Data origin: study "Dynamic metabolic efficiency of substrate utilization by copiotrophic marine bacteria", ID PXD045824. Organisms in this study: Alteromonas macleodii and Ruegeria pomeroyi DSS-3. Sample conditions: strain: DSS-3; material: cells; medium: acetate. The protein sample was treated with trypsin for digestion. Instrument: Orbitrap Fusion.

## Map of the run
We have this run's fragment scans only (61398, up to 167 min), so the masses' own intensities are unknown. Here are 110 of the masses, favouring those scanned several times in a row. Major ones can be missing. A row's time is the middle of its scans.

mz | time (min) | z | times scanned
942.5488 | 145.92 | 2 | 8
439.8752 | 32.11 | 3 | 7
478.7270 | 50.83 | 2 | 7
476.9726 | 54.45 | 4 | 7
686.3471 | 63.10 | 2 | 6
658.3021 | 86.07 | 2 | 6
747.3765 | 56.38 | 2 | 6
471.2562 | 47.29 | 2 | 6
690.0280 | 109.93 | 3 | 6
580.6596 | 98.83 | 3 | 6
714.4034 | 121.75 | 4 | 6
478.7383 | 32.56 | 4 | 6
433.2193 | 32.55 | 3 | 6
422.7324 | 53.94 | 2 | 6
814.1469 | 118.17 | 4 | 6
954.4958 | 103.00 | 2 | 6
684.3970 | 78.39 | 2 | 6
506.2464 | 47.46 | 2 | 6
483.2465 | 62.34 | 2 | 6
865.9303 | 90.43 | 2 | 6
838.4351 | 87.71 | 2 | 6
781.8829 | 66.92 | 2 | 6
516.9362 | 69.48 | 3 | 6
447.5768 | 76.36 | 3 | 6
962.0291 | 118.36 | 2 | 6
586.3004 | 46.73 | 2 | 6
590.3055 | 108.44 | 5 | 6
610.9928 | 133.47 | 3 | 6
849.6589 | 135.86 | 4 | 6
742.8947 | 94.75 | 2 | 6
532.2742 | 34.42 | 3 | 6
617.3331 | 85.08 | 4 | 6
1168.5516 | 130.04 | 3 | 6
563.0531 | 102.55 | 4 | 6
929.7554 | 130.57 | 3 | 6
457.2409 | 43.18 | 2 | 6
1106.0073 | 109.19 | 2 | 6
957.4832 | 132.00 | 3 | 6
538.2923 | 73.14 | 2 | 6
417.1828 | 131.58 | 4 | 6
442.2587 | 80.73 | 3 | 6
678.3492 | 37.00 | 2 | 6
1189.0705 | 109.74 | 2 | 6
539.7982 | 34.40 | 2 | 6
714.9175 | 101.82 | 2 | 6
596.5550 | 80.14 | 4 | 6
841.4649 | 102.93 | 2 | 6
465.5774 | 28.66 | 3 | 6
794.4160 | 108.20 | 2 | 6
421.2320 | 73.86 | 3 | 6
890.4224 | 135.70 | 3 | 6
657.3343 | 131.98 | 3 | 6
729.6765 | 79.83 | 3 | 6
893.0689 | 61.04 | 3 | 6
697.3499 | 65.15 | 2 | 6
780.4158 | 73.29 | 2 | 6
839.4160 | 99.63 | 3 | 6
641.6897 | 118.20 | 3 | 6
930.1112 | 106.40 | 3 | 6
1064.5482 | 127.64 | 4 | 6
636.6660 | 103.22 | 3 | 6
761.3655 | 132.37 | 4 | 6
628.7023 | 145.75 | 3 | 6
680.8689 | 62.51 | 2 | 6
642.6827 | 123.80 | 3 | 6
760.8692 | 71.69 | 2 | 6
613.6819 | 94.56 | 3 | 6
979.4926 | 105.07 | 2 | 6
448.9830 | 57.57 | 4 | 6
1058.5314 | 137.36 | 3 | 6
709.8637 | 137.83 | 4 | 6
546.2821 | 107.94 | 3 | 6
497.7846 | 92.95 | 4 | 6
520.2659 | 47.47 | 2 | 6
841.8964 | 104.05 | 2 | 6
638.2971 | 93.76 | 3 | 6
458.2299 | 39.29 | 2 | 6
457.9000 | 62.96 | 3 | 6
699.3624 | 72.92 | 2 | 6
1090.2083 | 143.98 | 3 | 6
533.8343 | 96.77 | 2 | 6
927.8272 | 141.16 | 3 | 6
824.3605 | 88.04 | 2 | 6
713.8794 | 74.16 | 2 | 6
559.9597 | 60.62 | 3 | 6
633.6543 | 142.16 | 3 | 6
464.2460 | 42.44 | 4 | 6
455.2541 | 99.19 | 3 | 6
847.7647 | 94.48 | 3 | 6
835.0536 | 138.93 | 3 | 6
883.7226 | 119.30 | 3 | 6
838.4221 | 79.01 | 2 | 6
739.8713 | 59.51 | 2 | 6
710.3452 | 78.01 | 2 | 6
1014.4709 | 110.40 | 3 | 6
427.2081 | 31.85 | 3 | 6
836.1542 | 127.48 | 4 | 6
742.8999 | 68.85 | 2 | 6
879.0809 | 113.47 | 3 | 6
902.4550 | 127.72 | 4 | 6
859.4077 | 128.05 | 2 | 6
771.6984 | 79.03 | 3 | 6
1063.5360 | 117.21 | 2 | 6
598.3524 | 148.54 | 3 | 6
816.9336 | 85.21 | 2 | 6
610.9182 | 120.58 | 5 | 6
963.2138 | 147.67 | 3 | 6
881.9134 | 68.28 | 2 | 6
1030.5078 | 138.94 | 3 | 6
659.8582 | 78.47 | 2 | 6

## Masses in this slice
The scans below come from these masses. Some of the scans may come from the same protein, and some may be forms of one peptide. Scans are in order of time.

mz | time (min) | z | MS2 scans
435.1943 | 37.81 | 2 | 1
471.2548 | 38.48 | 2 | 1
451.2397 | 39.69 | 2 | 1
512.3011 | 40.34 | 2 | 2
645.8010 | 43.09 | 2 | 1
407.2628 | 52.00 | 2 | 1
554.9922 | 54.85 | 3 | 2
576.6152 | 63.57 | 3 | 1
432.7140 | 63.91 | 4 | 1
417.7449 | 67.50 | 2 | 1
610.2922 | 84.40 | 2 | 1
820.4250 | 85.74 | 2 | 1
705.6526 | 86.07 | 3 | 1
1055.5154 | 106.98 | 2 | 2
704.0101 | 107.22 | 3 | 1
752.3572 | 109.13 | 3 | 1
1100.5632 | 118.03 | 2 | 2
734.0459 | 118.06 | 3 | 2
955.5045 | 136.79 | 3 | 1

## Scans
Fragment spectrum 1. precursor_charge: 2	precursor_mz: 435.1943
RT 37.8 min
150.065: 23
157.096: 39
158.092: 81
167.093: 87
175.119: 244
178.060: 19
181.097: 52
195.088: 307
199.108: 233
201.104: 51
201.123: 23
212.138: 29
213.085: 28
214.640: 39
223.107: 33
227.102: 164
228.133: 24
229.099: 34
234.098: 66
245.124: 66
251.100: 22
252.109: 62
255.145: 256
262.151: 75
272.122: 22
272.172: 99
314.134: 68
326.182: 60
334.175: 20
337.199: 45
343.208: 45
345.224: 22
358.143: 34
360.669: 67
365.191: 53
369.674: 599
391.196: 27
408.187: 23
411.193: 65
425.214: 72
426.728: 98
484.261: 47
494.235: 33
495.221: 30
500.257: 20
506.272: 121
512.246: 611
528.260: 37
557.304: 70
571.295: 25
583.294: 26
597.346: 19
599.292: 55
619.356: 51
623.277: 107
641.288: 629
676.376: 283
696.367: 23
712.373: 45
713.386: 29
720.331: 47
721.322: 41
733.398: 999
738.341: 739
Suggested sequence: MPESYSR [firm, 99%]
Fragment matches:
* 175.119 = y1
* 262.151 = y2
* 425.214 = y3
* 512.246 = y4
* 641.288 = y5
* 738.341 = y6
* 369.674 = y6²⁺
* 229.099 = b2
* 358.143 = b3
* 158.092 = y1-NH3
* 245.124 = y2-NH3
* 408.187 = y3-NH3
* 494.235 = y4-H2O
* 495.221 = y4-NH3
* 623.277 = y5-H2O
* 720.331 = y6-H2O
* 360.669 = y6-H2O²⁺
* 201.104 = a2
* 199.108 = int PE-CO
* 223.107 = int SY-CO
* 227.102 = int PE
* 251.100 = int SY
* 314.134 = int PES
Likely interfering peptide: HGGLYAPR [z=2] - b2 195.088, b3 252.109, y2 272.172, y3 343.208, b4 365.191, y4 506.272, b5 528.260, b6 599.292, y5 619.356, y6 676.376, y7 733.398

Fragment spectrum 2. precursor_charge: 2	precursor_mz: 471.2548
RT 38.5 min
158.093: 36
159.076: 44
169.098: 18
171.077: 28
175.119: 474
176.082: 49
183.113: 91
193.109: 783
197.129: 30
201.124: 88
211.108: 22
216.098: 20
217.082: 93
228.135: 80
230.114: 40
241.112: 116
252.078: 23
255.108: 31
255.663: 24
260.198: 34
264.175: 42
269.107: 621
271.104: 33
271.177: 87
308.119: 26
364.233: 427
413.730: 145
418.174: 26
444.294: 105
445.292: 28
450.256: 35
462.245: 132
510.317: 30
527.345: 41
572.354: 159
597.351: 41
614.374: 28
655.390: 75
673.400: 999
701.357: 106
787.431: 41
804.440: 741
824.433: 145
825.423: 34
Suggested sequence: HMTQGVLR [firm, 99%]
Fragment matches:
* 175.119 = y1
* 444.294 = y4
* 572.354 = y5
* 673.400 = y6
* 804.440 = y7
* 269.107 = b2
* 158.093 = y1-NH3
* 271.177 = y2-NH3
* 655.390 = y6-H2O
* 241.112 = a2
* 462.245 = precursor-H2O²⁺
* 230.114 = int TQ
* 418.174 = int MTQG

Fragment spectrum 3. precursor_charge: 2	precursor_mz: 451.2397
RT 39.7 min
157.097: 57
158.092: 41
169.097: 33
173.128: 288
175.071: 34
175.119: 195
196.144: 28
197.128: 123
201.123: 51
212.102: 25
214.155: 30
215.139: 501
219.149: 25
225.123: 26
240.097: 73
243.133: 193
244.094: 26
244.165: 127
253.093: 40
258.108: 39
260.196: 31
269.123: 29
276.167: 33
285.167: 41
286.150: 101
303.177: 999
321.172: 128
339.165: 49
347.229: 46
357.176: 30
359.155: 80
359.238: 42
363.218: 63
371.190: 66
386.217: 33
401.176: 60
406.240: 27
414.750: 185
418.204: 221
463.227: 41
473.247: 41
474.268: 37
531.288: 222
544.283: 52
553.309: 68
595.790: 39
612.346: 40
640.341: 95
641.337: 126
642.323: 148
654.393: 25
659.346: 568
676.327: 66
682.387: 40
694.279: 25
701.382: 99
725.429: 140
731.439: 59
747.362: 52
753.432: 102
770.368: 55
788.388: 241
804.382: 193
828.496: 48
Suggested sequence: LEQIDQR [firm, 99%]
Fragment matches:
* 175.119 = y1
* 303.177 = y2
* 418.204 = y3
* 531.288 = y4
* 659.346 = y5
* 788.388 = y6
* 243.133 = b2
* 371.190 = b3
* 158.092 = y1-NH3
* 285.167 = y2-H2O
* 286.150 = y2-NH3
* 401.176 = y3-NH3
* 641.337 = y5-H2O
* 642.323 = y5-NH3
* 321.172 = y5-H2O²⁺
* 225.123 = b2-H2O
* 215.139 = a2
* 240.097 = int EQ-H2O
* 244.094 = int DQ
* 258.108 = int EQ
* 357.176 = int QID
Likely interfering peptide: APIRDSLK [z=2] - b2 169.097, y2 260.196, y3 347.229, b5 553.309, b6 640.341, y6 731.439, y7 828.496

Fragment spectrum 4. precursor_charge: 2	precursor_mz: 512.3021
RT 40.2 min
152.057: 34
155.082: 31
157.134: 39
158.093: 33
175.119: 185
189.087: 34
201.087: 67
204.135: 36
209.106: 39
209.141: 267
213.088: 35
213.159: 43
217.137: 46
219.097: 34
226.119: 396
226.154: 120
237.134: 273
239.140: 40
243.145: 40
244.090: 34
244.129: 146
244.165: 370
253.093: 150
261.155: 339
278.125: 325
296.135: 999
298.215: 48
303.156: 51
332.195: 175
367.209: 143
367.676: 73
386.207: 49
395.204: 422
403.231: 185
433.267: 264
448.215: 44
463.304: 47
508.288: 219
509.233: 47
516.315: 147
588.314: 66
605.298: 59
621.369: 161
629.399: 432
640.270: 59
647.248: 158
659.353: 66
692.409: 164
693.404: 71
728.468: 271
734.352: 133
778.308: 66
Suggested sequence: SAHVILAANK [firm, 99%]
Fragment matches:
* 261.155 = y2
* 332.195 = y3
* 403.231 = y4
* 516.315 = y5
* 629.399 = y6
* 728.468 = y7
* 433.267 = y8²⁺
* 296.135 = b3
* 395.204 = b4
* 508.288 = b5
* 621.369 = b6
* 692.409 = b7
* 243.145 = y2-H2O
* 244.129 = y2-NH3
* 386.207 = y4-NH3
* 278.125 = b3-H2O
* 367.209 = a4
* 209.141 = int HV-CO
* 213.159 = int VI
* 237.134 = int HV
* 298.215 = int ILA
* 463.304 = int HVIL

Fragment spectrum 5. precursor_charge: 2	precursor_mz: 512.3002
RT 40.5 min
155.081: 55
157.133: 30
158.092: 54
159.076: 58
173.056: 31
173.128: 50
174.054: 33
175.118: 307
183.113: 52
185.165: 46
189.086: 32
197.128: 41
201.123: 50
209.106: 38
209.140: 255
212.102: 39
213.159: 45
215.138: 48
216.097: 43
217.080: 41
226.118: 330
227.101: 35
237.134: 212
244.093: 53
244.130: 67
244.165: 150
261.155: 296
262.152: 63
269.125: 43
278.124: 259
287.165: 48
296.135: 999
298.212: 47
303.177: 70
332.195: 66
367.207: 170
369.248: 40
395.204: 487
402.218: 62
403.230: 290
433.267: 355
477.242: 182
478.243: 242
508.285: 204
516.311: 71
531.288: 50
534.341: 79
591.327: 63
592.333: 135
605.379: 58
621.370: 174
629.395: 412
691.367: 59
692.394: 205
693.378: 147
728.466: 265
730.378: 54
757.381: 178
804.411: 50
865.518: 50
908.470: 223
Same precursor as scan 4 and at about the same time. Shared peaks include that scan's b6, y2, y3, y4, y5, y6, y7 and y8²⁺.
Suggested sequence: SAHVILAANK [firm, 99%]
Fragment matches:
* 261.155 = y2
* 332.195 = y3
* 403.230 = y4
* 516.311 = y5
* 629.395 = y6
* 728.466 = y7
* 865.518 = y8
* 433.267 = y8²⁺
* 159.076 = b2
* 296.135 = b3
* 395.204 = b4
* 508.285 = b5
* 621.370 = b6
* 244.130 = y2-NH3
* 278.124 = b3-H2O
* 367.207 = a4
* 185.165 = int VI-CO
* 209.140 = int HV-CO
* 213.159 = int VI
* 237.134 = int HV
* 298.212 = int ILA
* 369.248 = int ILAA

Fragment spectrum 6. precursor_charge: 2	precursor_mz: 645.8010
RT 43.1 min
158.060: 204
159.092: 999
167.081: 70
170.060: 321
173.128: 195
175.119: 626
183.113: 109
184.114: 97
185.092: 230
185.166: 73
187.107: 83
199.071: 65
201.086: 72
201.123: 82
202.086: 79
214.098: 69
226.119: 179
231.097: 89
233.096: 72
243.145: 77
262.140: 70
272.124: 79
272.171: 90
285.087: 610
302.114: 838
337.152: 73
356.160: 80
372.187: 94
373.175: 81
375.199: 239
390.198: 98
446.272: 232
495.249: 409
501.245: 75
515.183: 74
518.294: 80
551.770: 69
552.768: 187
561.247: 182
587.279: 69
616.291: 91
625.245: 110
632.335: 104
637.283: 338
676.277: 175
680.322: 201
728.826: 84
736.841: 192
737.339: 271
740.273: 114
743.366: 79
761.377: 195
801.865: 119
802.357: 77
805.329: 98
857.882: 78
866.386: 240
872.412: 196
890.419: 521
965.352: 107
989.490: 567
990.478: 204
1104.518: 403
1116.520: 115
Suggested sequence: WDVEENKQDK [firm, 99%]
Fragment matches:
* 262.140 = y2
* 390.198 = y3
* 518.294 = y4
* 632.335 = y5
* 761.377 = y6
* 890.419 = y7
* 989.490 = y8
* 495.249 = y8²⁺
* 1104.518 = y9
* 552.768 = y9²⁺
* 302.114 = b2
* 372.187 = y3-H2O
* 373.175 = y3-NH3
* 743.366 = y6-H2O
* 872.412 = y7-H2O
* 637.283 = precursor-NH3²⁺
* 243.145 = int NK
* 159.092 = imm(W)

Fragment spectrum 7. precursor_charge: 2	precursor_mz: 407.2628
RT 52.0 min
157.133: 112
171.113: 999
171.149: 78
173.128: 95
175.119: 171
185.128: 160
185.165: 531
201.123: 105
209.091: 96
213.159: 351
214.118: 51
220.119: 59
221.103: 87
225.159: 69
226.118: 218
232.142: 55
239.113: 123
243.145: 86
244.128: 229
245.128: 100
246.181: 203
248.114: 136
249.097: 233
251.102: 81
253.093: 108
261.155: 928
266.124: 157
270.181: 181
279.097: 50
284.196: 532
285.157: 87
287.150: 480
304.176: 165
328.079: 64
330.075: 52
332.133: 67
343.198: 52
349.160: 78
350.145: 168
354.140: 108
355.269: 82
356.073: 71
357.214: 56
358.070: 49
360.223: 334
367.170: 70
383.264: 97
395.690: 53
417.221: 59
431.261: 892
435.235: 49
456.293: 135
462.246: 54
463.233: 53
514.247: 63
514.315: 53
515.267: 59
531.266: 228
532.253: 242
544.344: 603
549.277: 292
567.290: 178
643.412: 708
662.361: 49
Suggested sequence: AVVIAVNK [firm, 99%]
Fragment matches:
* 261.155 = y2
* 360.223 = y3
* 431.261 = y4
* 544.344 = y5
* 643.412 = y6
* 171.113 = b2
* 270.181 = b3
* 383.264 = b4
* 243.145 = y2-H2O
* 244.128 = y2-NH3
* 343.198 = y3-NH3
* 355.269 = a4
* 157.133 = int IA-CO
* 185.128 = int IA
* 185.165 = int VI-CO
* 213.159 = int VI
* 214.118 = int VN
* 284.196 = int VIA
* 285.157 = int AVN

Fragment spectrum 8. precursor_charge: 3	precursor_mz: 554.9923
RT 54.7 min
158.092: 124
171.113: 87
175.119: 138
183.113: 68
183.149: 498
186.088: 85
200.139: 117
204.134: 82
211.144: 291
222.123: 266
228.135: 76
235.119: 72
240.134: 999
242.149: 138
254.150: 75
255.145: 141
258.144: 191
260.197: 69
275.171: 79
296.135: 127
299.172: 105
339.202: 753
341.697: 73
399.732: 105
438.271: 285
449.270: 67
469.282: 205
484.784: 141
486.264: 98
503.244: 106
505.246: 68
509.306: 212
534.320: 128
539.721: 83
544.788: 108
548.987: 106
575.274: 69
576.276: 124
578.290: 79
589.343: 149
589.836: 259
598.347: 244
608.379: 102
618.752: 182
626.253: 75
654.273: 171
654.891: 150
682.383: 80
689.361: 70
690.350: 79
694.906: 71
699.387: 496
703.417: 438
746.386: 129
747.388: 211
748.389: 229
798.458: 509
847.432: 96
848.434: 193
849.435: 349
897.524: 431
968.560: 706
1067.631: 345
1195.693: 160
Suggested sequence: EKPLQVAVVGRPNAGK [firm, 99%]
Fragment matches:
* 204.134 = y2
* 275.171 = y3
* 486.264 = y5
* 699.387 = y7
* 798.458 = y8
* 399.732 = y8²⁺
* 897.524 = y9
* 449.270 = y9²⁺
* 968.560 = y10
* 484.784 = y10²⁺
* 1067.631 = y11
* 534.320 = y11²⁺
* 1195.693 = y12
* 598.347 = y12²⁺
* 654.891 = y13²⁺
* 703.417 = y14²⁺
* 469.282 = y14³⁺
* 258.144 = b2
* 694.906 = b13²⁺
* 589.836 = y12-NH3²⁺
* 240.134 = b2-H2O
* 339.202 = b6-H2O²⁺
* 548.987 = precursor-H2O³⁺
* 158.092 = int NA-CO
* 171.113 = int VA
* 183.149 = int PL-CO
* 186.088 = int NA
* 200.139 = int QV-CO
* 211.144 = int PL
* 228.135 = int QV
* 242.149 = int LQ
* 299.172 = int QVA
* 438.271 = int PLQV
* 509.306 = int PLQVA
* 608.379 = int PLQVAV

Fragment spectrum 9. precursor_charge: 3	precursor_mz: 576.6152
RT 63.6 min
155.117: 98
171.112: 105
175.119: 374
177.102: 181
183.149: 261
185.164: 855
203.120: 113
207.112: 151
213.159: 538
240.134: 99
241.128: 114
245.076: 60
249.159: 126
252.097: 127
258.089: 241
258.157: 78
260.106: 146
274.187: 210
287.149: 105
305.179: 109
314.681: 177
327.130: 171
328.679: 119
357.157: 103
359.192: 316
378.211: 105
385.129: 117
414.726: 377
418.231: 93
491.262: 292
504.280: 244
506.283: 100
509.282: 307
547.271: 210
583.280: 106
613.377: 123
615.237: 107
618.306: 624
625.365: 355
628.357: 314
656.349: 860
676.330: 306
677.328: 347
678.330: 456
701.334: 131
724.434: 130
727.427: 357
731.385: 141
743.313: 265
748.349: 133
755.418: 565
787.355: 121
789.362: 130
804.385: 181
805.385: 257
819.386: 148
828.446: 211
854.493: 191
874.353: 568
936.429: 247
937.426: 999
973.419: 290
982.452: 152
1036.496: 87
Suggested sequence: TRPPGFVVMC[Carbamidomethyl]SHPDK [firm, 99%]
Fragment matches:
* 359.192 = y3
* 583.280 = y5
* 743.313 = y6
* 874.353 = y7
* 973.419 = y8
* 258.157 = b2
* 509.282 = b5
* 656.349 = b6
* 328.679 = b6²⁺
* 755.418 = b7
* 378.211 = b7²⁺
* 854.493 = b8
* 805.385 = y14-NH3²⁺
* 241.128 = b2-NH3
* 676.330 = b12-H2O²⁺
* 628.357 = a6
* 727.427 = a7
* 385.129 = int C[Carbamidomethyl]SH

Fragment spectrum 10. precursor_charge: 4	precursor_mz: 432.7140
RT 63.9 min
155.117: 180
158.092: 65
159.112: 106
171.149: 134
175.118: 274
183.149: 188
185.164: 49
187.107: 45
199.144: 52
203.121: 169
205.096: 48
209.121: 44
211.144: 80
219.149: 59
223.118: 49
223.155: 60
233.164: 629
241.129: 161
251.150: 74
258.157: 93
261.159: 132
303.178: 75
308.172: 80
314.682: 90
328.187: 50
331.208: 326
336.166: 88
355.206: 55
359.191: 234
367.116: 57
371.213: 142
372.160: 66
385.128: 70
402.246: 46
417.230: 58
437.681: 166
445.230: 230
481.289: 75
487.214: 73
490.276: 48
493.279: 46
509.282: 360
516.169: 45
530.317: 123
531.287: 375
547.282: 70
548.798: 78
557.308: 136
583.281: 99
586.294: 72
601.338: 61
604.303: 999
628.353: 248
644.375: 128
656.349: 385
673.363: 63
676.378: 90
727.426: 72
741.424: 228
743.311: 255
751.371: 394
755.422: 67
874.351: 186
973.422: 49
Same neutral mass as scan 9, in a different charge state and at about the same time. The peaks in common include scan 9's b5, b6, b7, y3, y5, y6, y7 and y8.
Suggested sequence: TRPPGFVVMC[Carbamidomethyl]SHPDK [firm, 99%]
Fragment matches:
* 359.191 = y3
* 583.281 = y5
* 743.311 = y6
* 372.160 = y6²⁺
* 874.351 = y7
* 437.681 = y7²⁺
* 973.422 = y8
* 487.214 = y8²⁺
* 258.157 = b2
* 355.206 = b3
* 509.282 = b5
* 656.349 = b6
* 755.422 = b7
* 241.129 = b2-NH3
* 481.289 = a5
* 628.353 = a6
* 727.426 = a7
* 367.116 = int C[Carbamidomethyl]SH-H2O
* 385.128 = int C[Carbamidomethyl]SH
* 516.169 = int MC[Carbamidomethyl]SH
Likely interfering peptide: HIGHIPIVEAGR [z=3] - y1 175.118, b2 251.150, y3 303.178, b3 308.172, b4 445.230, y5 531.287, y6 644.375, y7 741.424

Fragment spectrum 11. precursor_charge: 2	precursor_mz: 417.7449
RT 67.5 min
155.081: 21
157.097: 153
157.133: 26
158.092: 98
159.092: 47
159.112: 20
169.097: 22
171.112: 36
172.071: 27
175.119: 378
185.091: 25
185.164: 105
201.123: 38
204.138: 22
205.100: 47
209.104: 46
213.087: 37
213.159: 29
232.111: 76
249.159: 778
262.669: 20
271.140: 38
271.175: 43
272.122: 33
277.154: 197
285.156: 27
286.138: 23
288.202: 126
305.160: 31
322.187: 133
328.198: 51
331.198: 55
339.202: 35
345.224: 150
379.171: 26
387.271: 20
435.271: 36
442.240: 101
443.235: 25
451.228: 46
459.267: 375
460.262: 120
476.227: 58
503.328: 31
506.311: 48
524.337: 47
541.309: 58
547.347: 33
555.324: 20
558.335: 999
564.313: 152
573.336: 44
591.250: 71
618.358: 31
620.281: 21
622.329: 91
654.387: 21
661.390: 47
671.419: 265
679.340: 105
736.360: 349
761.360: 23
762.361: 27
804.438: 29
Suggested sequence: YLVNGLR [firm, 99%]
Fragment matches:
* 175.119 = y1
* 288.202 = y2
* 345.224 = y3
* 459.267 = y4
* 558.335 = y5
* 671.419 = y6
* 277.154 = b2
* 158.092 = y1-NH3
* 271.175 = y2-NH3
* 328.198 = y3-NH3
* 442.240 = y4-NH3
* 541.309 = y5-NH3
* 654.387 = y6-NH3
* 249.159 = a2
* 171.112 = int GL
* 172.071 = int NG
* 185.164 = int LV-CO
* 213.159 = int LV
* 271.140 = int VNG
* 285.156 = int NGL

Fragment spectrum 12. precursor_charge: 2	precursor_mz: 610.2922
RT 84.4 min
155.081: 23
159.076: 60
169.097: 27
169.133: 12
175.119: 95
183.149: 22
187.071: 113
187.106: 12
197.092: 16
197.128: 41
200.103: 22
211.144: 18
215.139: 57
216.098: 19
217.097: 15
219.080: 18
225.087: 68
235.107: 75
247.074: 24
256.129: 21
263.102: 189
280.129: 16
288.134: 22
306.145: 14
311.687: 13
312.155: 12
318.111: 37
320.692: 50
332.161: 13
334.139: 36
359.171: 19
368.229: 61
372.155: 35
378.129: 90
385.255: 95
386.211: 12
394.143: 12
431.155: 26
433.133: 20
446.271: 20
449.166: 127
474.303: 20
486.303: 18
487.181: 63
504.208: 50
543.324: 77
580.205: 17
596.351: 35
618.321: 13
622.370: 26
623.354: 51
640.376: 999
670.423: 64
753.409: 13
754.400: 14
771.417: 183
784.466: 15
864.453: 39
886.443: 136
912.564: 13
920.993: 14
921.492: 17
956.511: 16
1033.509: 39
Suggested sequence: ADFDMPGTPIR [firm, 99%]
Fragment matches:
* 175.119 = y1
* 385.255 = y3
* 486.303 = y4
* 543.324 = y5
* 640.376 = y6
* 320.692 = y6²⁺
* 771.417 = y7
* 386.211 = y7²⁺
* 886.443 = y8
* 1033.509 = y9
* 187.071 = b2
* 334.139 = b3
* 449.166 = b4
* 580.205 = b5
* 368.229 = y3-NH3
* 622.370 = y6-H2O
* 623.354 = y6-NH3
* 311.687 = y6-H2O²⁺
* 753.409 = y7-H2O
* 431.155 = b4-H2O
* 159.076 = a2
* 306.145 = a3
* 155.081 = int PG
* 183.149 = int PI-CO
* 211.144 = int PI
* 219.080 = int DM-CO
* 235.107 = int DF-CO
* 247.074 = int DM
* 256.129 = int PGT
* 263.102 = int DF
* 378.129 = int DFD
* 394.143 = int FDM
Likely interfering peptide: EISAGAAITVDRDNDKNPVVSLR [z=4] - y4 474.303, y6 670.423, y7 784.466, y8 912.564

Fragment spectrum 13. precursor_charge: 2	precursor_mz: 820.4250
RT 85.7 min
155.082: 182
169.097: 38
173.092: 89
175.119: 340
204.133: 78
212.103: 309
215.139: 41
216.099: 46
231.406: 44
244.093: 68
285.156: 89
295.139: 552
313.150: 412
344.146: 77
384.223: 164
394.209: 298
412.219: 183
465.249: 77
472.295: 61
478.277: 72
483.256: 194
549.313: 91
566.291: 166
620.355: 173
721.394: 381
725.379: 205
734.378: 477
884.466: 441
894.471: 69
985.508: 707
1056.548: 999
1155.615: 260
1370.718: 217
Suggested sequence: TAPGGTVATYTAAGFVR [firm, 99%]
Fragment matches:
* 175.119 = y1
* 478.277 = y4
* 549.313 = y5
* 620.355 = y6
* 721.394 = y7
* 884.466 = y8
* 985.508 = y9
* 1056.548 = y10
* 1155.615 = y11
* 1370.718 = y14
* 734.378 = y15²⁺
* 173.092 = b2
* 725.379 = y15-H2O²⁺
* 155.082 = b2-H2O
* 566.291 = b7-H2O
* 169.097 = int AP
* 212.103 = int PGG
* 216.099 = int GGT
* 313.150 = int PGGT
* 412.219 = int PGGTV
* 483.256 = int PGGTVA

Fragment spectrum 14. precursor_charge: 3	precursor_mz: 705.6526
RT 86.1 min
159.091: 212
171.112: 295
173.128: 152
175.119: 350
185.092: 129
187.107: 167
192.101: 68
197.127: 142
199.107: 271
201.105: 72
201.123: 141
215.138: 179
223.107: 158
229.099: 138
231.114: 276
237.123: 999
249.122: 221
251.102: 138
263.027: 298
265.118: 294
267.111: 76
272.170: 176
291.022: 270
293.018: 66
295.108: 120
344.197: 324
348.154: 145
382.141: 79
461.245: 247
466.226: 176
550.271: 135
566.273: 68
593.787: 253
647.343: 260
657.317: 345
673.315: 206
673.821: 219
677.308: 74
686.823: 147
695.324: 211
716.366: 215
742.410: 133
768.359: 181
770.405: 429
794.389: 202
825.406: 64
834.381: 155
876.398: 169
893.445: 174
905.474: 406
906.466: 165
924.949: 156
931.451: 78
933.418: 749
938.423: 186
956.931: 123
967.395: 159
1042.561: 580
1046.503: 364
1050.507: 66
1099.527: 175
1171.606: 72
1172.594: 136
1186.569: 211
Suggested sequence: TPSYMYWSPAHVESSGTSK [firm, 99%]
Fragment matches:
* 566.273 = y6
* 695.324 = y7
* 794.389 = y8
* 931.451 = y9
* 466.226 = y9²⁺
* 1099.527 = y11
* 550.271 = y11²⁺
* 1186.569 = y12
* 593.787 = y12²⁺
* 686.823 = y13²⁺
* 768.359 = y14²⁺
* 199.107 = b2
* 677.308 = y7-H2O
* 171.112 = a2
* 348.154 = int PSY
* 382.141 = int SYM
* 159.091 = imm(W)
Likely interfering peptide: FTILGC[Carbamidomethyl]GSSGGVPR [z=2] - y1 175.119, b2 249.122, y2 272.170, y8 716.366, y9 876.398, y10 933.418, y11 1046.503

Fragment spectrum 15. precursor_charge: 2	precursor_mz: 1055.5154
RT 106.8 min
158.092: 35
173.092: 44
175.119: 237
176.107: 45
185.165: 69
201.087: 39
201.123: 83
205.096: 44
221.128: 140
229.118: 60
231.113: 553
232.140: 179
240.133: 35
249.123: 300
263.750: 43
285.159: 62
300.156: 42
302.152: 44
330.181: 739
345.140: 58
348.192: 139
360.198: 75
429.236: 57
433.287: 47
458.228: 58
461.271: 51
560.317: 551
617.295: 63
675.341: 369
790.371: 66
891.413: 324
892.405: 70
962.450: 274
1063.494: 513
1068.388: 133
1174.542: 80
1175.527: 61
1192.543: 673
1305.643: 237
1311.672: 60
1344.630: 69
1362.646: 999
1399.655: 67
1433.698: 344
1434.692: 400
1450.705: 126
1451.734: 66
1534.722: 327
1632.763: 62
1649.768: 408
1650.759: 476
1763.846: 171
Suggested sequence: FTVIDTAGLETATDDSLQGR [firm, 99%]
Fragment matches:
* 175.119 = y1
* 232.140 = y2
* 360.198 = y3
* 560.317 = y5
* 675.341 = y6
* 790.371 = y7
* 891.413 = y8
* 962.450 = y9
* 1063.494 = y10
* 1192.543 = y11
* 1305.643 = y12
* 1362.646 = y13
* 1433.698 = y14
* 1534.722 = y15
* 1649.768 = y16
* 249.123 = b2
* 348.192 = b3
* 461.271 = b4
* 158.092 = y1-NH3
* 1174.542 = y11-H2O
* 1175.527 = y11-NH3
* 1344.630 = y13-H2O
* 231.113 = b2-H2O
* 330.181 = b3-H2O
* 221.128 = a2
* 173.092 = int TA
* 201.123 = int TV
* 229.118 = int ID
* 300.156 = int GLE
* 345.140 = int DTAG
* 429.236 = int TVID
* 1434.692 = y14 13C
* 1650.759 = y16 13C

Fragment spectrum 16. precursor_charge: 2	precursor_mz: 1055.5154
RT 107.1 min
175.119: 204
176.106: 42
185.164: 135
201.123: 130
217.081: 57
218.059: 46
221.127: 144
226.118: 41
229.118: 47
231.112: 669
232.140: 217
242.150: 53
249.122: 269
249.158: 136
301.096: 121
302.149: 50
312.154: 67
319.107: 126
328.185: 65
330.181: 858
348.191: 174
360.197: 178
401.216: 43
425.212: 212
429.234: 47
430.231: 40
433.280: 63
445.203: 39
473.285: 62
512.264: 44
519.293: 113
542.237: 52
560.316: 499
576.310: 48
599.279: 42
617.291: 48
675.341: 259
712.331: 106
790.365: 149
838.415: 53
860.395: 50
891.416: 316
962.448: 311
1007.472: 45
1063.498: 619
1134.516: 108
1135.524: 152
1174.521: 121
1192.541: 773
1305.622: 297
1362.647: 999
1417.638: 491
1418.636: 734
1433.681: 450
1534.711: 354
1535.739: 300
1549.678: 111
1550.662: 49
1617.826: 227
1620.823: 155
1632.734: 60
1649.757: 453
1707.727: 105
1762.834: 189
The same precursor as scan 15 and at about the same time. The peaks in common include scan 15's y9, y10, y11, y12, y13, y14, y15 and y16.
Suggested sequence: FTVIDTAGLETATDDSLQGR [firm, 99%]
Fragment matches:
* 175.119 = y1
* 232.140 = y2
* 360.197 = y3
* 473.285 = y4
* 560.316 = y5
* 675.341 = y6
* 790.365 = y7
* 891.416 = y8
* 962.448 = y9
* 1063.498 = y10
* 1192.541 = y11
* 1305.622 = y12
* 1362.647 = y13
* 1433.681 = y14
* 1534.711 = y15
* 1649.757 = y16
* 1762.834 = y17
* 249.122 = b2
* 348.191 = b3
* 1174.521 = y11-H2O
* 1632.734 = y16-NH3
* 231.112 = b2-H2O
* 330.181 = b3-H2O
* 221.127 = a2
* 201.123 = int TV
* 217.081 = int DT
* 229.118 = int ID
* 328.185 = int VID
* 429.234 = int TVID
Likely interfering peptide: GALC[Carbamidomethyl]GTMPADQFFATDSYR [z=2] - b3 242.150, y3 425.212, y9 1134.516, y12 1417.638

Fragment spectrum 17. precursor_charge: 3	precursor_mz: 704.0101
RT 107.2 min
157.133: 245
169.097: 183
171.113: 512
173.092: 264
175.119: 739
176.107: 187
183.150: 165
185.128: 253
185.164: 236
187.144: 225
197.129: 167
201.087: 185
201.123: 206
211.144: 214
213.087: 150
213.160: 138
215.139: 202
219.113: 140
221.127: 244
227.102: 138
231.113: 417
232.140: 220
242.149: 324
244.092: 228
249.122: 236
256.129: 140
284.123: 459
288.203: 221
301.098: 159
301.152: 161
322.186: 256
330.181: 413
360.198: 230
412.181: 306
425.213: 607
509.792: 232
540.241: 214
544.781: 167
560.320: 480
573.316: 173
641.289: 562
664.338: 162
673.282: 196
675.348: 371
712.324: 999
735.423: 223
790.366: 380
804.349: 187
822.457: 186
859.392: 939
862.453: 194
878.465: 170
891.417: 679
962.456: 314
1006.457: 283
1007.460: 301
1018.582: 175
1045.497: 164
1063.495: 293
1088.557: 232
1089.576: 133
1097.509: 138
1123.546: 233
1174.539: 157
Same neutral mass as scan 15, in a different charge state and at about the same time. Shared peaks include that scan's y2, y3, y5, y6, y7, y8, y9 and y10.
Suggested sequence: FTVIDTAGLETATDDSLQGR [good, 90%]
Fragment matches:
* 175.119 = y1
* 232.140 = y2
* 360.198 = y3
* 560.320 = y5
* 675.348 = y6
* 790.366 = y7
* 891.417 = y8
* 962.456 = y9
* 1063.495 = y10
* 249.122 = b2
* 1045.497 = y10-H2O
* 1174.539 = y11-H2O
* 231.113 = b2-H2O
* 330.181 = b3-H2O
* 221.127 = a2
Likely interfering peptide: GALC[Carbamidomethyl]GTMPADQFFATDSYR [z=3] - b3 242.149, y3 425.213, y4 540.241, y5 641.289, y6 712.324, y7 859.392, y8 1006.457

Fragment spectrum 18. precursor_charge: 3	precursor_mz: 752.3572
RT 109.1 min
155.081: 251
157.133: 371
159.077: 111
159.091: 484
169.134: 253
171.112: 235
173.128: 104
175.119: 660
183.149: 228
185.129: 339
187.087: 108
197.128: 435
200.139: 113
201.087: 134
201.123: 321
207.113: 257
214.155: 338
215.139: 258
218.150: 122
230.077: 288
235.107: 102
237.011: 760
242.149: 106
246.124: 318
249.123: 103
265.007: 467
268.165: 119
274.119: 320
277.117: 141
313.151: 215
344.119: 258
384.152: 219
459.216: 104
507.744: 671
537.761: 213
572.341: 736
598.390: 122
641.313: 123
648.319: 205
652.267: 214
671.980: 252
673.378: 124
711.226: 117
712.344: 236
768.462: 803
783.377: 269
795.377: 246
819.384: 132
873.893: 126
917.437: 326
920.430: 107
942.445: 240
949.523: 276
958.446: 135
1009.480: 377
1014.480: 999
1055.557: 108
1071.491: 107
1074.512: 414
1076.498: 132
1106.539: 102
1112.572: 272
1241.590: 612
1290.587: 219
Suggested sequence: no confident match

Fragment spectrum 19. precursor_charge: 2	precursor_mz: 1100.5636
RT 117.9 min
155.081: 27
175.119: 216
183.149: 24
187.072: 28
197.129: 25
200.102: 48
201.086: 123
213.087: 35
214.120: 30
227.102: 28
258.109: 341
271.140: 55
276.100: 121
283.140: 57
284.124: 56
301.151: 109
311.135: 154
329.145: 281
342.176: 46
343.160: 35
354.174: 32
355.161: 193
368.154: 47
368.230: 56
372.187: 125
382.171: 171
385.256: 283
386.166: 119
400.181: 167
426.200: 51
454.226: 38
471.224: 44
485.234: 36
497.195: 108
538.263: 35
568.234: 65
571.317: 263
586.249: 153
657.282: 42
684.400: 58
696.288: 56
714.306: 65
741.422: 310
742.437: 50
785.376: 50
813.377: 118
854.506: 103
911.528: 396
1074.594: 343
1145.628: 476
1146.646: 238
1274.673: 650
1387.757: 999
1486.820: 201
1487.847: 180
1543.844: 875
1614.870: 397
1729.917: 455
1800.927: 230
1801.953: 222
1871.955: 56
Suggested sequence: AEGAAADAGVIEAYGLGLGEPIR [firm, 99%]
Fragment matches:
* 175.119 = y1
* 385.256 = y3
* 571.317 = y5
* 684.400 = y6
* 741.422 = y7
* 854.506 = y8
* 911.528 = y9
* 1074.594 = y10
* 1145.628 = y11
* 1274.673 = y12
* 1387.757 = y13
* 1486.820 = y14
* 1543.844 = y15
* 1614.870 = y16
* 1729.917 = y17
* 1800.927 = y18
* 1871.955 = y19
* 201.086 = b2
* 258.109 = b3
* 329.145 = b4
* 400.181 = b5
* 471.224 = b6
* 586.249 = b7
* 657.282 = b8
* 714.306 = b9
* 813.377 = b10
* 368.230 = y3-NH3
* 311.135 = b4-H2O
* 382.171 = b5-H2O
* 568.234 = b7-H2O
* 696.288 = b9-H2O
* 301.151 = a4
* 372.187 = a5
* 785.376 = a10
* 187.072 = int EG
* 200.102 = int GAA
* 214.120 = int AAA
* 227.102 = int EP
* 271.140 = int GAAA
* 284.124 = int GEP
* 343.160 = int DAGV

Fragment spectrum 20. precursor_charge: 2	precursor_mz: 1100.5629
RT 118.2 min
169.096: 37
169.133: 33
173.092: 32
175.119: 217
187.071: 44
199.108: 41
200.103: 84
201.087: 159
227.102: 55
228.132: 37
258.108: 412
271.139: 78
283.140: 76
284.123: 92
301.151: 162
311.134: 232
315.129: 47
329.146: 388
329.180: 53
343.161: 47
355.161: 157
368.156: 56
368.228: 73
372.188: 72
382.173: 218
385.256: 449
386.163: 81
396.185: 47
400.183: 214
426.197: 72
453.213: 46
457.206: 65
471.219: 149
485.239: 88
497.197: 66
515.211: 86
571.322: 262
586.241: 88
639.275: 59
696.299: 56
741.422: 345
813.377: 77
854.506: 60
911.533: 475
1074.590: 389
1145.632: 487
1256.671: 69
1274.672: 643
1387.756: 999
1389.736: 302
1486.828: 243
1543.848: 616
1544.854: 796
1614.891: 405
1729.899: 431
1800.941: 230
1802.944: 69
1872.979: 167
Same precursor as scan 19 and at about the same time. Shared peaks include scan 19's y11, y12, y13, y14, y15, y16, y17 and y18.
Suggested sequence: AEGAAADAGVIEAYGLGLGEPIR [firm, 99%]
Fragment matches:
* 175.119 = y1
* 385.256 = y3
* 571.322 = y5
* 741.422 = y7
* 854.506 = y8
* 911.533 = y9
* 1074.590 = y10
* 1145.632 = y11
* 1274.672 = y12
* 1387.756 = y13
* 1486.828 = y14
* 1543.848 = y15
* 1614.891 = y16
* 1729.899 = y17
* 1800.941 = y18
* 201.087 = b2
* 258.108 = b3
* 329.146 = b4
* 400.183 = b5
* 471.219 = b6
* 586.241 = b7
* 813.377 = b10
* 368.228 = y3-NH3
* 1256.671 = y12-H2O
* 311.134 = b4-H2O
* 382.173 = b5-H2O
* 453.213 = b6-H2O
* 639.275 = b8-H2O
* 696.299 = b9-H2O
* 173.092 = a2
* 301.151 = a4
* 372.188 = a5
* 187.071 = int EG
* 199.108 = int EP-CO
* 200.103 = int GAA
* 227.102 = int EP
* 271.139 = int GAAA
* 284.123 = int GEP
* 315.129 = int ADAG
* 343.161 = int DAGV
* 1544.854 = y15 13C

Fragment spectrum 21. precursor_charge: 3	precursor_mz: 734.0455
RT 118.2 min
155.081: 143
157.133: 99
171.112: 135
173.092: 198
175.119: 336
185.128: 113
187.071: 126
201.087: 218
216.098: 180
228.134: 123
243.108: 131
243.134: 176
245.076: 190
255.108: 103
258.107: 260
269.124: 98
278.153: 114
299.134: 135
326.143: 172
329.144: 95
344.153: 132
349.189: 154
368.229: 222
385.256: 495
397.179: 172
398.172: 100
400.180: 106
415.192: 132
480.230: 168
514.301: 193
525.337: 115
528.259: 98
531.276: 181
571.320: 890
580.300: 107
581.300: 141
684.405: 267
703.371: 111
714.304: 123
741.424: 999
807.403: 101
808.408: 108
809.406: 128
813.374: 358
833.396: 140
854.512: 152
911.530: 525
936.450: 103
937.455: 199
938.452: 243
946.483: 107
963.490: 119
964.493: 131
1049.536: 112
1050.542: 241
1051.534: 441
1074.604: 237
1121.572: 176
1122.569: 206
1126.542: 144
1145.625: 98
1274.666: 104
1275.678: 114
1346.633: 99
Same neutral mass as scan 19, at another charge and at about the same time. The peaks in common include that scan's y5, y6, y7, y8, y9, y10, y11 and y12.
Suggested sequence: AEGAAADAGVIEAYGLGLGEPIR [firm, 99%]
Fragment matches:
* 175.119 = y1
* 385.256 = y3
* 514.301 = y4
* 571.320 = y5
* 684.405 = y6
* 741.424 = y7
* 854.512 = y8
* 911.530 = y9
* 1074.604 = y10
* 1145.625 = y11
* 1274.666 = y12
* 201.087 = b2
* 258.107 = b3
* 329.144 = b4
* 400.180 = b5
* 714.304 = b9
* 813.374 = b10
* 1126.542 = b13
* 1346.633 = b15
* 368.229 = y3-NH3
* 963.490 = y20-NH3²⁺
* 173.092 = a2
* 171.112 = int GL
* 187.071 = int EG
* 228.134 = int AGV
* 243.134 = int IE
* 1275.678 = y12 13C

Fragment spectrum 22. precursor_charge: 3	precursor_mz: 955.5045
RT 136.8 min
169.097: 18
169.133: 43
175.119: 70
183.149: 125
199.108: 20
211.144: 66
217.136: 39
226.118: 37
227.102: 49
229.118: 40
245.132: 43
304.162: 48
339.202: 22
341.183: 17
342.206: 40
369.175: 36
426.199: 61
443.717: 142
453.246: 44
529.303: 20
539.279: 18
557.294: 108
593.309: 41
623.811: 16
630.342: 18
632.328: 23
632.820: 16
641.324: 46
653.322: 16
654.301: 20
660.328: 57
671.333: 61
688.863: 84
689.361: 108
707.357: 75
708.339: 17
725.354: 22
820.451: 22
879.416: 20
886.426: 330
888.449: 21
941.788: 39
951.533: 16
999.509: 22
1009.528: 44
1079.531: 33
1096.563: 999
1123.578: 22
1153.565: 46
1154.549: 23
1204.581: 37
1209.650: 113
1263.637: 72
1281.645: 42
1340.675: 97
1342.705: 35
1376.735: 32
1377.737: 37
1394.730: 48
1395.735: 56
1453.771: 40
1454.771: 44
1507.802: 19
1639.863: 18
Suggested sequence: none found

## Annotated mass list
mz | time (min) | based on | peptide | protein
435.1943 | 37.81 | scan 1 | MPESYSR | der
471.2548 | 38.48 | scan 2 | HMTQGVLR | MnmC-like methyltransferase domain-containing protein (Q5LML0)
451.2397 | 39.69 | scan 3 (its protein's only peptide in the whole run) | LEQIDQR | Voltage-gated sodium channel (F7IVA8) (rests on one peptide)
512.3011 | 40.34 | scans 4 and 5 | SAHVILAANK | der
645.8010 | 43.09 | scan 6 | WDVEENKQDK | der
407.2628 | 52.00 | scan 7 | AVVIAVNK | der
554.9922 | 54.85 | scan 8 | EKPLQVAVVGRPNAGK | der
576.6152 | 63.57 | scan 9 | TRPPGFVVMC[Carbamidomethyl]SHPDK | der
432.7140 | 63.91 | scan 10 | TRPPGFVVMC[Carbamidomethyl]SHPDK | der
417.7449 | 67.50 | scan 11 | YLVNGLR | der
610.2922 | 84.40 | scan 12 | ADFDMPGTPIR | der
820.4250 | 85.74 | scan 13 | TAPGGTVATYTAAGFVR | MnmC-like methyltransferase domain-containing protein (Q5LML0)
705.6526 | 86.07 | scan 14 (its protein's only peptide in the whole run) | TPSYMYWSPAHVESSGTSK | PLA2c domain-containing protein (Q5LKP4) (rests on one peptide)
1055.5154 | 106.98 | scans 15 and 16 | FTVIDTAGLETATDDSLQGR | der
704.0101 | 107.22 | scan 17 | FTVIDTAGLETATDDSLQGR | der
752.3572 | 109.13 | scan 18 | unlabelled | -
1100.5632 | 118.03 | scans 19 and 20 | AEGAAADAGVIEAYGLGLGEPIR | der
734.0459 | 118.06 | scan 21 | AEGAAADAGVIEAYGLGLGEPIR | der
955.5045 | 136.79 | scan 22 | unlabelled | -

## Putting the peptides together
- Scans 1, 4, 5, 6, 7, 8, 9, 10, 11, 12, 15, 16, 17, 19, 20 and 21: 10 peptides of GTPase Der (der, Q5LR04). These scans cover residues 52-71, 111-143, 200-215, 315-332 and 417-456 of its 487 residues.
- Scans 2 and 13: 2 peptides of MnmC-like methyltransferase domain-containing protein (SPO3553, Q5LML0). These scans cover residues 177-193 and 214-221 of its 221 residues.